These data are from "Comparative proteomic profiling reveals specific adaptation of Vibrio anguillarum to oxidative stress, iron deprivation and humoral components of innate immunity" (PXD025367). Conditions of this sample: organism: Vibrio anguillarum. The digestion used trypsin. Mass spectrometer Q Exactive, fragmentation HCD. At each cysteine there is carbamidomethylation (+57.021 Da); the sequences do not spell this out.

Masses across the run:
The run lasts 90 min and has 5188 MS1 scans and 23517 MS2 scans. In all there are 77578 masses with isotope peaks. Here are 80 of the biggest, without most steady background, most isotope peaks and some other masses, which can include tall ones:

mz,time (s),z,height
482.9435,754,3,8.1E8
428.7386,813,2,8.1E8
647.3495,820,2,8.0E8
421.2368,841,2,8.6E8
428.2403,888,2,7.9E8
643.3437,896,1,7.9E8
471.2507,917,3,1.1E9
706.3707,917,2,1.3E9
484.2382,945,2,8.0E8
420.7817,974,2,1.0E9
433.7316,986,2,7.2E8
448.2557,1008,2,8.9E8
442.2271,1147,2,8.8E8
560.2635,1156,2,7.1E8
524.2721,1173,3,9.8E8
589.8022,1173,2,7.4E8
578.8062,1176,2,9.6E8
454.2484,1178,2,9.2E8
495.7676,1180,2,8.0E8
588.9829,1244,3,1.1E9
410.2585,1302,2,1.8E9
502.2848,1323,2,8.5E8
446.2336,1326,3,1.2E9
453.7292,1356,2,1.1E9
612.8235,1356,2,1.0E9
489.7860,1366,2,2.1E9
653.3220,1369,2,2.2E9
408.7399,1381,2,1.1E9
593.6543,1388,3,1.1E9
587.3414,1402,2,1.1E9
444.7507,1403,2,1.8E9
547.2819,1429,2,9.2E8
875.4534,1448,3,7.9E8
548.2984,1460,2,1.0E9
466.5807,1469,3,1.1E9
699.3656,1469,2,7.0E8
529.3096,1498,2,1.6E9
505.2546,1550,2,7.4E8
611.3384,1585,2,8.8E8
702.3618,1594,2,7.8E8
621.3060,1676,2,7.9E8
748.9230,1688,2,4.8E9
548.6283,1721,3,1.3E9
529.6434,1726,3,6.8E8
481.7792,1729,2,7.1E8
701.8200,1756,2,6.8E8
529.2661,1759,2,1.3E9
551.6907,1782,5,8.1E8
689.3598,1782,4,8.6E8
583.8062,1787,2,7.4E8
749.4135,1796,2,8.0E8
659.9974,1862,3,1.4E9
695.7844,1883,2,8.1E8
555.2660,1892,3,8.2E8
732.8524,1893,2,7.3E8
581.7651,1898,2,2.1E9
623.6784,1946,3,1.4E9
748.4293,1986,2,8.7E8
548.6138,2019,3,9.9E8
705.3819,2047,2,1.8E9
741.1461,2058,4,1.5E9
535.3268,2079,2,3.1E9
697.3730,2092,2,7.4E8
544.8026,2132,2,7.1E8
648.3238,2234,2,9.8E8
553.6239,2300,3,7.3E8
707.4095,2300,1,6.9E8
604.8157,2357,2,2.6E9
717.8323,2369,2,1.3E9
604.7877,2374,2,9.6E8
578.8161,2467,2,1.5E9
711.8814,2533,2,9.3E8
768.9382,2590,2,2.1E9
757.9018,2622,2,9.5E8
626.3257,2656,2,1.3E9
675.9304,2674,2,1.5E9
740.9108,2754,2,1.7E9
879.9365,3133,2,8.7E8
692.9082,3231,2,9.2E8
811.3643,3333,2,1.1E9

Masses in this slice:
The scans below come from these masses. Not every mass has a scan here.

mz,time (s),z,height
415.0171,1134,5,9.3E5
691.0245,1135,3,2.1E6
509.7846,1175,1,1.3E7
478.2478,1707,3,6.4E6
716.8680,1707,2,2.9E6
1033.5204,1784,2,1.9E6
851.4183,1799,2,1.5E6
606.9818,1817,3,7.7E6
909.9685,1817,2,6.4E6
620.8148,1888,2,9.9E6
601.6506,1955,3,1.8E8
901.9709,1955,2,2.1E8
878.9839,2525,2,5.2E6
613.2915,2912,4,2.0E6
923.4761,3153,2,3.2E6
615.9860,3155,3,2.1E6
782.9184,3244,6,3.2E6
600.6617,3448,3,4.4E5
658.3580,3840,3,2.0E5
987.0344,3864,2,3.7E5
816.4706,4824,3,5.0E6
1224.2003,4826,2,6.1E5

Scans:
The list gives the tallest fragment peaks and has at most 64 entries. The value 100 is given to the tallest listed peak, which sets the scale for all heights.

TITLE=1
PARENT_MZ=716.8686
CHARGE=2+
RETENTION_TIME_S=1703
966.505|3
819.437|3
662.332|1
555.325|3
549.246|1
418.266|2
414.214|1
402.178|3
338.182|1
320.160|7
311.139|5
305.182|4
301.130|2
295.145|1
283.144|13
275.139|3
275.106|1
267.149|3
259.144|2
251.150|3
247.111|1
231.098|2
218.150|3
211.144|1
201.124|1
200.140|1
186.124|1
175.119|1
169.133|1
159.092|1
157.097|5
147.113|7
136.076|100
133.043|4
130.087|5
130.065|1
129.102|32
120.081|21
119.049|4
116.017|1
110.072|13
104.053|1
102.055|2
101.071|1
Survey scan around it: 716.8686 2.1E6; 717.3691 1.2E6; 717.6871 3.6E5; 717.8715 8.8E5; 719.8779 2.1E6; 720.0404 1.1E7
Peak labels: y1 = 147.11, y2 = 218.15, y3 = 305.18, y4 = 418.27, y5 = 555.33, y7 = 819.44, y8 = 966.51, b2 = 157.10, b3 = 320.16, y1-NH3 = 130.09, y2-H2O = 200.14, y2-NH3 = 201.12, a2 = 129.10, HL internal = 251.15, FF-CO internal = 267.15, YF-CO internal = 283.14, FF internal = 295.15, YH internal = 301.13, YF internal = 311.14, HLS internal = 338.18, TYH internal = 402.18, YHL internal = 414.21, FTYH internal = 549.25, imm. H = 110.07, imm. F = 120.08, imm. Y = 136.08
Leading candidate: GVYFFTYHLSAK
Assignment confidence: firm, 99%

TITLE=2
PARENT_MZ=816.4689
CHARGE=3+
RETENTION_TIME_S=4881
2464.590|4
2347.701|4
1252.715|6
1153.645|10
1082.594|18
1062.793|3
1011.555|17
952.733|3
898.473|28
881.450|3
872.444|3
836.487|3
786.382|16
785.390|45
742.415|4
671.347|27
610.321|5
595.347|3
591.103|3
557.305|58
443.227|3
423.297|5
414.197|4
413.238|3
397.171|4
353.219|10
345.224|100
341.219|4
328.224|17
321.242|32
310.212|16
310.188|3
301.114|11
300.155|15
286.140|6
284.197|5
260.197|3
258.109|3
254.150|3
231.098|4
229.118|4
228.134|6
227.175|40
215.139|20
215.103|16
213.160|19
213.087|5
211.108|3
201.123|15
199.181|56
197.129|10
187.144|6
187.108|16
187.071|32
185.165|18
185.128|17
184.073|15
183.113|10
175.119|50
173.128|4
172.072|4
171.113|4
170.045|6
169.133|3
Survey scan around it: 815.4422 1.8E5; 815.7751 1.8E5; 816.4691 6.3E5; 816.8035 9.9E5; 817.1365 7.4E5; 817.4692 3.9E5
Peak labels: y1 = 175.12, y3 = 345.22, y5 = 557.31, y6 = 671.35, y7 = 785.39, y8 = 898.47, y9 = 1011.56, y10 = 1082.59, b2 = 227.18, b3 = 328.22, b11 = 1153.65, b12 = 1252.72, y4-NH3 = 443.23, y8-NH3 = 881.45, b3-H2O = 310.21, b4-H2O = 423.30, b6-NH3 = 595.35, b8-H2O = 836.49, a2 = 199.18, LG internal = 171.11, NG internal = 172.07, LA internal = 185.13, VL-CO internal = 185.17, GE internal = 187.07, LT-CO internal = 187.14, LT-H2O internal = 197.13, EV-CO internal = 201.12, EV-H2O internal = 211.11, PD internal = 213.09, VL internal = 213.16, LT internal = 215.14, IN internal = 228.13, EV internal = 229.12, ILG internal = 284.20, GEV internal = 286.14, GEI internal = 300.16, NGE internal = 301.11, ILN internal = 341.22, GEIL internal = 413.24, INGE internal = 414.20
Leading candidate: LLTINGEILGEVLAILNNPDGLR
Assignment confidence: firm, 99%

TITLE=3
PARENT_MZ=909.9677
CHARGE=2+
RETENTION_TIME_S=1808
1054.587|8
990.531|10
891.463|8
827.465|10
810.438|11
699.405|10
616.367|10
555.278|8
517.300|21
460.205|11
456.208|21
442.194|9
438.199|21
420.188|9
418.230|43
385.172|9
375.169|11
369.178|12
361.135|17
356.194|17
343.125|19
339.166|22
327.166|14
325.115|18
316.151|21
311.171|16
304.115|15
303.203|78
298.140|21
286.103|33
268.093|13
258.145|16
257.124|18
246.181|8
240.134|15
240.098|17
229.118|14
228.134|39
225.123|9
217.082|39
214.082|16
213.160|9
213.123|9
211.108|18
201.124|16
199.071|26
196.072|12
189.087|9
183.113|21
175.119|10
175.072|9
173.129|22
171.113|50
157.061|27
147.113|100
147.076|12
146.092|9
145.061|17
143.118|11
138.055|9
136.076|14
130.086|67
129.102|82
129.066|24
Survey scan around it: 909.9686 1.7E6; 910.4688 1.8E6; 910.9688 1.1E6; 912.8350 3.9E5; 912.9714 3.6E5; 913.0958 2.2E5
Peak labels: y1 = 147.11, y2 = 246.18, y3 = 303.20, y4 = 418.23, y5 = 517.30, y6 = 616.37, y8 = 891.46, y9 = 990.53, b2 = 171.11, b3 = 258.15, y1-H2O = 129.10, y1-NH3 = 130.09, y7-CH4SO = 699.41, y8-CH4SO = 827.47, y10-CH4SO = 1054.59, b3-H2O = 240.13, b4-H2O = 327.17, b5-H2O = 456.21, b6-H2O = 555.28, a2 = 143.12, SSE-H2O internal = 286.10, SEV-H2O internal = 298.14, SSE internal = 304.12, SEV internal = 316.15, VQQ internal = 356.19, GSSE internal = 361.14, VQM[Oxidation] internal = 375.17
Leading candidate: LGSSEVQQVQM[Oxidation]VVDGVK
Assignment confidence: firm, 99%

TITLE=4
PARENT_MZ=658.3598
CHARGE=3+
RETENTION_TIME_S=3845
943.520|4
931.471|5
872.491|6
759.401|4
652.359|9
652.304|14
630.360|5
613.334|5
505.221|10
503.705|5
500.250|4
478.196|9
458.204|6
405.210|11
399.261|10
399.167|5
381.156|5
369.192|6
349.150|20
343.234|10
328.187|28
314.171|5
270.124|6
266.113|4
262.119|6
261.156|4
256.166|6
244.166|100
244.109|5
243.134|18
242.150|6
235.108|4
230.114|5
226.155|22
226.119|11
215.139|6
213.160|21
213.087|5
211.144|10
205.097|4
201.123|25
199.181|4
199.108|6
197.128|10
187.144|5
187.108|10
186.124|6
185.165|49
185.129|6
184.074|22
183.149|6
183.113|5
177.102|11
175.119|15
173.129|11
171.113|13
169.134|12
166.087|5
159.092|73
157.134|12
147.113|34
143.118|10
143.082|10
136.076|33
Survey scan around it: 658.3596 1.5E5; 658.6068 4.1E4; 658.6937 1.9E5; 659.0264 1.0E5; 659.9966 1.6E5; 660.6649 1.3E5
Peak labels: y1 = 147.11, y2 = 244.17, y3 = 343.23, y5 = 630.36, y6 = 759.40, y7 = 872.49, y8 = 943.52, y11²⁺ = 652.36, b2 = 213.16, b3 = 328.19, b5 = 613.33, b8 = 931.47, y2-H2O = 226.16, a2 = 185.17, VA-CO internal = 143.12, AL-CO internal = 157.13, VP-CO internal = 169.13, VA internal = 171.11, TV-CO internal = 173.13, GF-CO internal = 177.10, TV-H2O internal = 183.11, AL internal = 185.13, VP internal = 197.13, TV internal = 201.12, GF internal = 205.10, LE-CO internal = 215.14, LE internal = 243.13, WG internal = 244.11, FN internal = 262.12, VDV internal = 314.17, DVWG internal = 458.20, VDVW internal = 500.25, WGFN internal = 505.22, imm. W = 159.09
Leading candidate: IVDVWGFNVALEWTVPK
Assignment confidence: firm, 99%

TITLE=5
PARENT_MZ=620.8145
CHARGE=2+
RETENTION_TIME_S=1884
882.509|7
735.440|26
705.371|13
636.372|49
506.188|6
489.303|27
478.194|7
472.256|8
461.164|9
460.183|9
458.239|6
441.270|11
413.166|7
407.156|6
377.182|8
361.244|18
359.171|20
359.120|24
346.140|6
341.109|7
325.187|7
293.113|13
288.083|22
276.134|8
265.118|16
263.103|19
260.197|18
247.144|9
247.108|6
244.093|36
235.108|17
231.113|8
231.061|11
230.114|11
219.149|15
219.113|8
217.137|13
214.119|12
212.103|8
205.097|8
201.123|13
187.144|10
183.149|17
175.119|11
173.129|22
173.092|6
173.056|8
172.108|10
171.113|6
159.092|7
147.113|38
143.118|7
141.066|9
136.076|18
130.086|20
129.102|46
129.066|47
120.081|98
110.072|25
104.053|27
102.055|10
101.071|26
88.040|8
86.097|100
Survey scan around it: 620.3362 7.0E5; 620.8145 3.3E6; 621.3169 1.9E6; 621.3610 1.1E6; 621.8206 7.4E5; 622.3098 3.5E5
Peak labels: y1 = 147.11, y2 = 260.20, y3 = 361.24, y5 = 489.30, y6 = 636.37, y7 = 735.44, y8 = 882.51, b2 = 129.07, b3 = 244.09, b4 = 359.12, b5 = 506.19, y1-H2O = 129.10, y1-NH3 = 130.09, b4-H2O = 341.11, a2 = 101.07, a5 = 478.19, GD internal = 173.06, AT internal = 173.09, FG internal = 205.10, GAT-H2O internal = 212.10, FV-CO internal = 219.15, GAT internal = 230.11, DD internal = 231.06, DF-CO internal = 235.11, FV internal = 247.14, DF internal = 263.10, FGA internal = 276.13, GDD internal = 288.08, FGAT internal = 377.18, imm. L/I = 86.10, imm. D = 88.04, imm. F = 120.08
Leading candidate: AGDDFVFGATIK
Assignment confidence: firm, 99%

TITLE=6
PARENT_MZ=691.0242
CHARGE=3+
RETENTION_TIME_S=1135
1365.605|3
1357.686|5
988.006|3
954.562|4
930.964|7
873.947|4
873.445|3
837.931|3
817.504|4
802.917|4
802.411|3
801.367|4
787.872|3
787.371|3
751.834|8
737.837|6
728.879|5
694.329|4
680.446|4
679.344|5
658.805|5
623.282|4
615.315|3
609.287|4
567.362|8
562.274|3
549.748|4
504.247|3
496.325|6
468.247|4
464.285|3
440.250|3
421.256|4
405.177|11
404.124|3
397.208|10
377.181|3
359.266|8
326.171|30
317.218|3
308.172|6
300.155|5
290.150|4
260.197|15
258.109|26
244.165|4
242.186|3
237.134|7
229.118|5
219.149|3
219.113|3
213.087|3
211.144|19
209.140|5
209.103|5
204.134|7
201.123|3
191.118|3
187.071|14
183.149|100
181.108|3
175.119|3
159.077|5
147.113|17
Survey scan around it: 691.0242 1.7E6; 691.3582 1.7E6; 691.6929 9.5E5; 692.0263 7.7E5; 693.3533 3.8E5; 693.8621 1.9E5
Peak labels: y1 = 147.11, y2 = 260.20, y3 = 359.27, y4 = 496.33, y5 = 567.36, y6 = 680.45, y7 = 817.50, y8 = 954.56, y11 = 1357.69, y11²⁺ = 679.34, y12²⁺ = 728.88, y13²⁺ = 802.41, y14²⁺ = 837.93, y15²⁺ = 873.45, y16²⁺ = 930.96, b2 = 211.14, b3 = 326.17, b4 = 397.21, b5 = 468.25, b6 = 615.32, y2-H2O = 242.19, a2 = 183.15, a5 = 440.25, DA-CO internal = 159.08, AH-CO internal = 181.11, DA internal = 187.07, AF-CO internal = 191.12, ID-CO internal = 201.12, AH internal = 209.10, HV-CO internal = 209.14, AF internal = 219.11, ID internal = 229.12, HV internal = 237.13, DAA internal = 258.11, AAF internal = 290.15, IDA internal = 300.16, AHV internal = 308.17, CQD internal = 404.12, DAAF internal = 405.18, IAHV internal = 421.26, y13²⁺ M+1 = 802.92, y15²⁺ M+1 = 873.95
Leading candidate: PIDAAFVCQDHHIAHVIK
Assignment confidence: firm, 99%

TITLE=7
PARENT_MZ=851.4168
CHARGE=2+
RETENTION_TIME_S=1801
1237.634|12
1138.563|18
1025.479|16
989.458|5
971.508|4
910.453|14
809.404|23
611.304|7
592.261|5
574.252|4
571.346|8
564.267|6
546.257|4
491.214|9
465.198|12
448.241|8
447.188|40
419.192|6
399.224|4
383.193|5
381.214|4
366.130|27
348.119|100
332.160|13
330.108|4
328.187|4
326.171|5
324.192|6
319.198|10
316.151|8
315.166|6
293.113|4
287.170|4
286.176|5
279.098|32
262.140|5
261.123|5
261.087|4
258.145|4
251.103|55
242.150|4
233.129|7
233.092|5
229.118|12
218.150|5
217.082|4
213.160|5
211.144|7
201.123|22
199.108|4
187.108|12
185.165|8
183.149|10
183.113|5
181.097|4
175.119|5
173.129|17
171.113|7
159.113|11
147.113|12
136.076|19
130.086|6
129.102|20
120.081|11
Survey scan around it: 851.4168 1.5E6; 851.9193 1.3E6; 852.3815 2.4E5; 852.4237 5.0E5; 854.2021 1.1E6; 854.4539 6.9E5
Peak labels: y1 = 147.11, y2 = 218.15, y3 = 319.20, y4 = 448.24, y5 = 611.30, y7 = 809.40, y8 = 910.45, y9 = 1025.48, y10 = 1138.56, y11 = 1237.63, b2 = 279.10, b3 = 366.13, b4 = 465.20, b5 = 564.27, y1-H2O = 129.10, y1-NH3 = 130.09, y2-NH3 = 201.12, b2-H2O = 261.09, b3-H2O = 348.12, b4-H2O = 447.19, b5-H2O = 546.26, a2 = 251.10, SV-CO internal = 159.11, TP-CO internal = 171.11, TP-H2O internal = 181.10, VI-CO internal = 185.17, SV internal = 187.11, TP internal = 199.11, VI internal = 213.16, DT internal = 217.08, ID internal = 229.12, SVV internal = 286.18, YE internal = 293.11, VID internal = 328.19, PTYE internal = 491.21, PTYET internal = 592.26, imm. Y = 136.08
Leading candidate: DYSVVIDTPTYETAK
Assignment confidence: firm, 99%

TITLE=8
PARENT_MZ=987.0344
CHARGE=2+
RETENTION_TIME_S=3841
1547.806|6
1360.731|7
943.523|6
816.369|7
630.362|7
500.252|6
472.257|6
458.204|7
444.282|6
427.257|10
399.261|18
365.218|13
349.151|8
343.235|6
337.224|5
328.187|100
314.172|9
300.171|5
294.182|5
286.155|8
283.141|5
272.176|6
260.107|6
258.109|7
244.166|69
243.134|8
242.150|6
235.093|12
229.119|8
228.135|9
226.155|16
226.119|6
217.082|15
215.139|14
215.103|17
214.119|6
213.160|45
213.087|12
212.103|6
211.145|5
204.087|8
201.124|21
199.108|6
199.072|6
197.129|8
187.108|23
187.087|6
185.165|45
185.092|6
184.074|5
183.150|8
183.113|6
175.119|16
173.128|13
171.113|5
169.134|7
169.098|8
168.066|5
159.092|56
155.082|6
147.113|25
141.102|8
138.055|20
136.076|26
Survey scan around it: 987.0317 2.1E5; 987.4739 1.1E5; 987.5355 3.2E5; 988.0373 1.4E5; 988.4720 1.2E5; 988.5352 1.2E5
The same neutral mass as scan 4, at another charge and at about the same time. The peaks in common include scan 4's b2, b3, y1, y2, y3, y5 and y8.
Peak labels: y1 = 147.11, y2 = 244.17, y3 = 343.24, y4 = 444.28, y5 = 630.36, y8 = 943.52, y12 = 1360.73, b2 = 213.16, b3 = 328.19, b4 = 427.26, y2-H2O = 226.16, a2 = 185.17, a4 = 399.26, VP-CO internal = 169.13, VA internal = 171.11, TV-CO internal = 173.13, TV-H2O internal = 183.11, VD-CO internal = 187.11, VP internal = 197.13, TV internal = 201.12, NV internal = 214.12, VD internal = 215.10, LE-CO internal = 215.14, LE internal = 243.13, VW internal = 286.16, VDV internal = 314.17, DVWG internal = 458.20, VDVW internal = 500.25, imm. W = 159.09
Leading candidate: IVDVWGFNVALEWTVPK
Assignment confidence: firm, 99%

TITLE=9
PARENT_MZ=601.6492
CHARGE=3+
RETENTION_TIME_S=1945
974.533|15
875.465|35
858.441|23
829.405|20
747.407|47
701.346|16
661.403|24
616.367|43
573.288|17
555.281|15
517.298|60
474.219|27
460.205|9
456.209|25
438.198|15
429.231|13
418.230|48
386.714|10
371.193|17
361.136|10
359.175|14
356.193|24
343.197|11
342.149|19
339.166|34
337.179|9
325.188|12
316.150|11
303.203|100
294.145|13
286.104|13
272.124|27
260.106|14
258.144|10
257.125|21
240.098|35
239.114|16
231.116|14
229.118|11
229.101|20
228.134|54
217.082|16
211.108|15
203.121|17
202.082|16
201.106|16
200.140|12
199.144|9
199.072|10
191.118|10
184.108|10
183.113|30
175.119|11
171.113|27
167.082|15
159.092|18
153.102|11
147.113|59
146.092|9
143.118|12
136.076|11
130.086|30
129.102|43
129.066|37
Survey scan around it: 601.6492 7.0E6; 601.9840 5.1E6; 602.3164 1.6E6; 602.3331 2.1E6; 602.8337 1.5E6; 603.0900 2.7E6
Compared with scan 3, this peptide measures about 16.00 Da lighter. Recurring here: that scan's b2, b3, y1, y3, y4, y5 and y6. Shifted by that mass: that scan's y8 to 875.47, y9 to 974.53.
Peak labels: y1 = 147.11, y3 = 303.20, y4 = 418.23, y5 = 517.30, y6 = 616.37, y7 = 747.41, y8 = 875.47, y9 = 974.53, b2 = 171.11, b3 = 258.14, b5 = 474.22, b6 = 573.29, b7 = 701.35, b8 = 829.41, y1-H2O = 129.10, y1-NH3 = 130.09, y4-NH3²⁺ = 201.11, y8-NH3 = 858.44, y8-H2O²⁺ = 429.23, b2-H2O = 153.10, b5-H2O = 456.21, b6-H2O = 555.28, a2 = 143.12, SE-H2O internal = 199.07, VV internal = 199.14, VQ-CO internal = 200.14, MV-CO internal = 203.12, EV-H2O internal = 211.11, SE internal = 217.08, VQ internal = 228.13, EV internal = 229.12, MV internal = 231.12, QQ internal = 257.13, QM internal = 260.11, VDG internal = 272.12, SEV internal = 316.15, VQQ internal = 356.19, VQM internal = 359.18, GSSE internal = 361.14, VVDG internal = 371.19
Leading candidate: LGSSEVQQVQMVVDGVK
Assignment confidence: firm, 99%

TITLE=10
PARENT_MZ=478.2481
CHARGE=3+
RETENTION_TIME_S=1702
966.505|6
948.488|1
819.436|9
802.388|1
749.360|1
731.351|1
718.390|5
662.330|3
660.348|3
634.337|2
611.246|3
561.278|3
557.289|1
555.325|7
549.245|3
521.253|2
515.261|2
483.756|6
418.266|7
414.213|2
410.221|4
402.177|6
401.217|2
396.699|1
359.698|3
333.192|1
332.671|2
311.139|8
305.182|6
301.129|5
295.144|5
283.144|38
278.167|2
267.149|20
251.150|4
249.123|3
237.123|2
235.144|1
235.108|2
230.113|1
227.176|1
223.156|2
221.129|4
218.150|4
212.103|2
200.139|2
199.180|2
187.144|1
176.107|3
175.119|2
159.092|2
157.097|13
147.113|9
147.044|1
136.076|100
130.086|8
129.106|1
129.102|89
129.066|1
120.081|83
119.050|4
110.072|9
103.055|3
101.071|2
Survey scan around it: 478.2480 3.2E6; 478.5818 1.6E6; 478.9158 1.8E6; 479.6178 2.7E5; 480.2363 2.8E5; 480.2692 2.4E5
The same neutral mass as scan 1, at another charge and at about the same time. The peaks in common include that scan's b2, y1, y2, y3, y4, y5, y7 and y8.
Peak labels: y1 = 147.11, y2 = 218.15, y3 = 305.18, y4 = 418.27, y5 = 555.33, y5²⁺ = 278.17, y6 = 718.39, y6²⁺ = 359.70, y7 = 819.44, y7²⁺ = 410.22, y8 = 966.51, y8²⁺ = 483.76, y9²⁺ = 557.29, b2 = 157.10, y1-NH3 = 130.09, y2-H2O = 200.14, y7-H2O²⁺ = 401.22, y8-H2O = 948.49, a2 = 129.10, FT-CO internal = 221.13, HL-CO internal = 223.16, FT internal = 249.12, HL internal = 251.15, FF-CO internal = 267.15, YF-CO internal = 283.14, FF internal = 295.14, YH internal = 301.13, YF internal = 311.14, TYH internal = 402.18, YHL internal = 414.21, TYHL internal = 515.26, FTYH internal = 549.25, imm. H = 110.07, imm. F = 120.08, imm. Y = 136.08
Leading candidate: GVYFFTYHLSAK
Assignment confidence: firm, 99%

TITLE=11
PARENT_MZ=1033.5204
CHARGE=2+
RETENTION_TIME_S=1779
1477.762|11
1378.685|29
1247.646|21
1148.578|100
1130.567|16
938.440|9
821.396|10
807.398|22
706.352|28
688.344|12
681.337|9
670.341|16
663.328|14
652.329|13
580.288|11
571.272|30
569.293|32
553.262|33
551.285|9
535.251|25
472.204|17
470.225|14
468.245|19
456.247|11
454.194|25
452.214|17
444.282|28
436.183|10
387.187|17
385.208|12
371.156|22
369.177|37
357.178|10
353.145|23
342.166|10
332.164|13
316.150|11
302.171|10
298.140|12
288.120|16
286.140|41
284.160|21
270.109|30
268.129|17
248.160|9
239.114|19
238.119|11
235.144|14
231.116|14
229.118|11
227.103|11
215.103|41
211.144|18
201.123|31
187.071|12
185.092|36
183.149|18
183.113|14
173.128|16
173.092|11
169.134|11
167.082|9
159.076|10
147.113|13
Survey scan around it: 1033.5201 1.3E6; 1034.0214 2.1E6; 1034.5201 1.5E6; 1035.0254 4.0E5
Peak labels: y1 = 147.11, y4 = 468.25, y5 = 569.29, y6 = 706.35, y7 = 807.40, y8 = 938.44, y10 = 1148.58, y11 = 1247.65, y12 = 1378.69, y13 = 1477.76, b2 = 215.10, b3 = 286.14, b4 = 387.19, y5-H2O = 551.29, y10-H2O = 1130.57, y12-NH3²⁺ = 681.34, b3-H2O = 268.13, b4-H2O = 369.18, b5-H2O = 470.23, b6-H2O = 571.27, b7-H2O = 670.34, TG internal = 159.08, AT internal = 173.09, TV-CO internal = 173.13, TV-H2O internal = 183.11, PL-CO internal = 183.15, DA internal = 187.07, TV internal = 201.12, PL internal = 211.14, VM internal = 231.12, TH internal = 239.11, DAT-H2O internal = 270.11, TTV-H2O internal = 284.16, DAT internal = 288.12, TTV internal = 302.17, TVM internal = 332.16, PLMTH internal = 580.29
Leading candidate: VDATTTVMVPLMTHTGTYK
Assignment confidence: firm, 99%

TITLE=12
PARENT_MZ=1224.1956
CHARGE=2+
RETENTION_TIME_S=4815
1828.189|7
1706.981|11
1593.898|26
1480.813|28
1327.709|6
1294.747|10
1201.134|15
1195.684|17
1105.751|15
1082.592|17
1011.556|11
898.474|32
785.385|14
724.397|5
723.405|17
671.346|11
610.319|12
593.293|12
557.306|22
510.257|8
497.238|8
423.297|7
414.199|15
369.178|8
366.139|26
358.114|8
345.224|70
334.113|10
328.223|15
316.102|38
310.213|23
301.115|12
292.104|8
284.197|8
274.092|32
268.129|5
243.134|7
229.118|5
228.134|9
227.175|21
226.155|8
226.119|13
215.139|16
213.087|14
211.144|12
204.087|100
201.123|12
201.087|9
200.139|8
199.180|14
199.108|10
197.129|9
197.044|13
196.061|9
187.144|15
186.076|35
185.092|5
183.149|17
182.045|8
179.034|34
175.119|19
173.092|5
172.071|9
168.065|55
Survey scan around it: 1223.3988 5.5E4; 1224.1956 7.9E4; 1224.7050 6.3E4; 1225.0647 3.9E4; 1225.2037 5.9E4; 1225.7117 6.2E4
The same neutral mass as scan 2, at another charge. Recurring here: scan 2's y1, y3, y5, y6, y7, y8, y9 and y10.
Peak labels: y1 = 175.12, y3 = 345.22, y5 = 557.31, y6 = 671.35, y7 = 785.39, y8 = 898.47, y9 = 1011.56, y10 = 1082.59, y11 = 1195.68, y12 = 1294.75, y14 = 1480.81, y15 = 1593.90, y16 = 1706.98, b2 = 227.18, b3 = 328.22, b3-H2O = 310.21, b4-H2O = 423.30, b7-H2O = 723.41, a2 = 199.18, ILG internal = 284.20, NGE internal = 301.12, INGE internal = 414.20
Leading candidate: LLTINGEILGEVLAILNNPDGLR
Assignment confidence: firm, 99%

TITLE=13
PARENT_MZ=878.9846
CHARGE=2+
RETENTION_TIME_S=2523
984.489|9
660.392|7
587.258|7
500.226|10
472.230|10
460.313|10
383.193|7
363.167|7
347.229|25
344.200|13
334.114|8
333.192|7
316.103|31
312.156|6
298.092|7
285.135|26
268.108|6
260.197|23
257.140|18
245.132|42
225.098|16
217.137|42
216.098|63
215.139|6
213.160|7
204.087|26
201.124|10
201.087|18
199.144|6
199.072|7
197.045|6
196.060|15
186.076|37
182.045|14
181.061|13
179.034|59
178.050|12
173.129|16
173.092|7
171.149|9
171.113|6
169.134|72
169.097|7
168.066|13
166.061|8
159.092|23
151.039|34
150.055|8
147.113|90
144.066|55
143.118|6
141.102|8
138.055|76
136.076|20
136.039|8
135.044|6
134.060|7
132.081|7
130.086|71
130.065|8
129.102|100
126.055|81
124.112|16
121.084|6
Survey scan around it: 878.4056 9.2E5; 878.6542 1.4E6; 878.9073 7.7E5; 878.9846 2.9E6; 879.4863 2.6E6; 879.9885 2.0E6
Peak labels: y1 = 147.11, y2 = 260.20, y3 = 347.23, y4 = 460.31, y6 = 660.39, b2 = 216.10, b3 = 363.17, b4 = 500.23, b5 = 587.26, b9 = 984.49, y1-H2O = 129.10, y1-NH3 = 130.09, b2-NH3 = 199.07, a4 = 472.23
Leading candidate: SQFHSLGNLIAELSLK
Assignment confidence: firm, 99%

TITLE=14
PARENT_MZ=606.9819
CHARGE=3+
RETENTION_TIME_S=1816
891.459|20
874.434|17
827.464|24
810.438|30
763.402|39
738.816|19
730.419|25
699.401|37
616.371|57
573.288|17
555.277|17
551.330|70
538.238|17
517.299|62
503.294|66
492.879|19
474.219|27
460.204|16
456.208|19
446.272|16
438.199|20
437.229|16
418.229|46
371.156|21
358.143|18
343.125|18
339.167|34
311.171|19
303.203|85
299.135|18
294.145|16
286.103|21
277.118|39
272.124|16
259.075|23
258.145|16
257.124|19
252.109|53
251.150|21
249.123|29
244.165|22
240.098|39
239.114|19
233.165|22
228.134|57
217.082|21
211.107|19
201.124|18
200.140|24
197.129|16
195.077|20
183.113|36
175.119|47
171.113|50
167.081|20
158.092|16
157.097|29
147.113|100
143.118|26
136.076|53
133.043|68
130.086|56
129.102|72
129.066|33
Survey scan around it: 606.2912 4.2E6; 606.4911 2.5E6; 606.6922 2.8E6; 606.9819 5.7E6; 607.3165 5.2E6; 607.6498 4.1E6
Same neutral mass as scan 3, in a different charge state and at about the same time. Shared peaks include that scan's b2, b3, y1, y3, y4, y5, y6 and y8.
Peak labels: y1 = 147.11, y3 = 303.20, y4 = 418.23, y5 = 517.30, y6 = 616.37, y7 = 763.40, y8 = 891.46, b2 = 171.11, b3 = 258.15, b5 = 474.22, b6 = 573.29, y1-H2O = 129.10, y1-NH3 = 130.09, y7-CH4SO = 699.40, y8-CH4SO = 827.46, y8-NH3 = 874.43, y8-H2O²⁺ = 437.23, b5-H2O = 456.21, b6-H2O = 555.28, a2 = 143.12, VDG internal = 272.12
Leading candidate: LGSSEVQQVQM[Oxidation]VVDGVK
Assignment confidence: firm, 99%

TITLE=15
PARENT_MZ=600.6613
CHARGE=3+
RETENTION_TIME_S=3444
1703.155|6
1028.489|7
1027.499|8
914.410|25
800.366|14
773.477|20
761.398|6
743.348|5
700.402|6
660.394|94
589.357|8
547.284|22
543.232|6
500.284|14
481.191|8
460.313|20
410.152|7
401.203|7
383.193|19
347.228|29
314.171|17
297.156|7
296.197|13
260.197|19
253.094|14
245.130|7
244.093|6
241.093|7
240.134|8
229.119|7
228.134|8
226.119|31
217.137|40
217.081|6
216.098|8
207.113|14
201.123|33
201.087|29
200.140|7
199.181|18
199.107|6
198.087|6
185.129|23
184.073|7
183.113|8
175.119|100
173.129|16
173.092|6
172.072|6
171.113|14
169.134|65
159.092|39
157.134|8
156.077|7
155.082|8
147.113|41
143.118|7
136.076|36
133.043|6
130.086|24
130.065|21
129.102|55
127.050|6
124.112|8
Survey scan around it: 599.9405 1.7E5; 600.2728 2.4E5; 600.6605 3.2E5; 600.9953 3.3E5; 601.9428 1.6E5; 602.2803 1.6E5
Against scan 13, this peptide measures about 43.01 Da heavier. The peaks in common include scan 13's y1, y2, y3, y4 and y6. Moved by the same mass: that scan's b4 to 543.23, b9 to 1027.50.
Peak labels: y1 = 147.11, y2 = 260.20, y3 = 347.23, y4 = 460.31, y5 = 589.36, y6 = 660.39, y7 = 773.48, b4 = 543.23, b6 = 743.35, b7 = 800.37, b8 = 914.41, b9 = 1027.50, y1-H2O = 129.10, y1-NH3 = 130.09, b2-H2O = 241.09, IAE internal = 314.17, AELS internal = 401.20
Leading candidate: [Carbamyl]-SQFHSLGNLIAELSLK
Assignment confidence: fair, 70%

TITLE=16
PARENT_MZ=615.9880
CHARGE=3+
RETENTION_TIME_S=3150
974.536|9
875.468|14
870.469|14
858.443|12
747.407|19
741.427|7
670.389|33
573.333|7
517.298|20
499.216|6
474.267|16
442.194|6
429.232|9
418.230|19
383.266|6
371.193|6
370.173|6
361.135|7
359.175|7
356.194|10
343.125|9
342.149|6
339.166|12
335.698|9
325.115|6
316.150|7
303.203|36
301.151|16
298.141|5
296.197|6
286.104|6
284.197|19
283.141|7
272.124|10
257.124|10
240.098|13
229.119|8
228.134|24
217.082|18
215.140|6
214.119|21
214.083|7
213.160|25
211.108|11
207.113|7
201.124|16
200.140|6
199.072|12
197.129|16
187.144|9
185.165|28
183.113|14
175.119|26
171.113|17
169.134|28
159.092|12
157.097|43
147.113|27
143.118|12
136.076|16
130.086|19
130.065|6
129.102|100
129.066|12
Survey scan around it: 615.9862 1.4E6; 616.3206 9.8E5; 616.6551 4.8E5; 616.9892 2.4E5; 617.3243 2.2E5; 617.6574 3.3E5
Relative to scan 9, the neutral mass is about 43.02 Da heavier. Recurring here: scan 9's y1, y3, y4, y5, y7, y8 and y9.
Peak labels: y1 = 147.11, y3 = 303.20, y4 = 418.23, y5 = 517.30, y7 = 747.41, y8 = 875.47, y9 = 974.54, b1 = 157.10, b2 = 214.12, b3 = 301.15, y1-NH3 = 130.09, y8-NH3 = 858.44, y8-H2O²⁺ = 429.23, b3-H2O = 283.14, b4-H2O = 370.17, b5-H2O = 499.22, a1 = 129.10, VDG internal = 272.12, SEV-H2O internal = 298.14, SEV internal = 316.15, VQQ internal = 356.19, VQM internal = 359.18, GSSE internal = 361.14, VVDG internal = 371.19
Leading candidate: [Carbamyl]-LGSSEVQQVQMVVDGVK
Assignment confidence: good, 90%

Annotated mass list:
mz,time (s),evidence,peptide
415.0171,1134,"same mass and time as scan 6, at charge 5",PIDAAFVCQDHHIAHVIK
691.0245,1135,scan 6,PIDAAFVCQDHHIAHVIK
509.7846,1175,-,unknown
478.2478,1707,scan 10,GVYFFTYHLSAK
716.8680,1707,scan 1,GVYFFTYHLSAK
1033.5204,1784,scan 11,VDATTTVMVPLMTHTGTYK
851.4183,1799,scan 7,DYSVVIDTPTYETAK
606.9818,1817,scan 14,LGSSEVQQVQM[Oxidation]VVDGVK
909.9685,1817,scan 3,LGSSEVQQVQM[Oxidation]VVDGVK
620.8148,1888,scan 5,AGDDFVFGATIK
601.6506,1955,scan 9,LGSSEVQQVQMVVDGVK
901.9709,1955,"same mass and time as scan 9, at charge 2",LGSSEVQQVQMVVDGVK
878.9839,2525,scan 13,SQFHSLGNLIAELSLK
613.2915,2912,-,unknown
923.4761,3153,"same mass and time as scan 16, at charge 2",[Carbamyl]-LGSSEVQQVQMVVDGVK
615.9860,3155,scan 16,[Carbamyl]-LGSSEVQQVQMVVDGVK
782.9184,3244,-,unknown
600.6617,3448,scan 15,[Carbamyl]-SQFHSLGNLIAELSLK (uncertain)
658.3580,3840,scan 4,IVDVWGFNVALEWTVPK
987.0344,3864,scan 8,IVDVWGFNVALEWTVPK
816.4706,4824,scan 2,LLTINGEILGEVLAILNNPDGLR
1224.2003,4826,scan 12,LLTINGEILGEVLAILNNPDGLR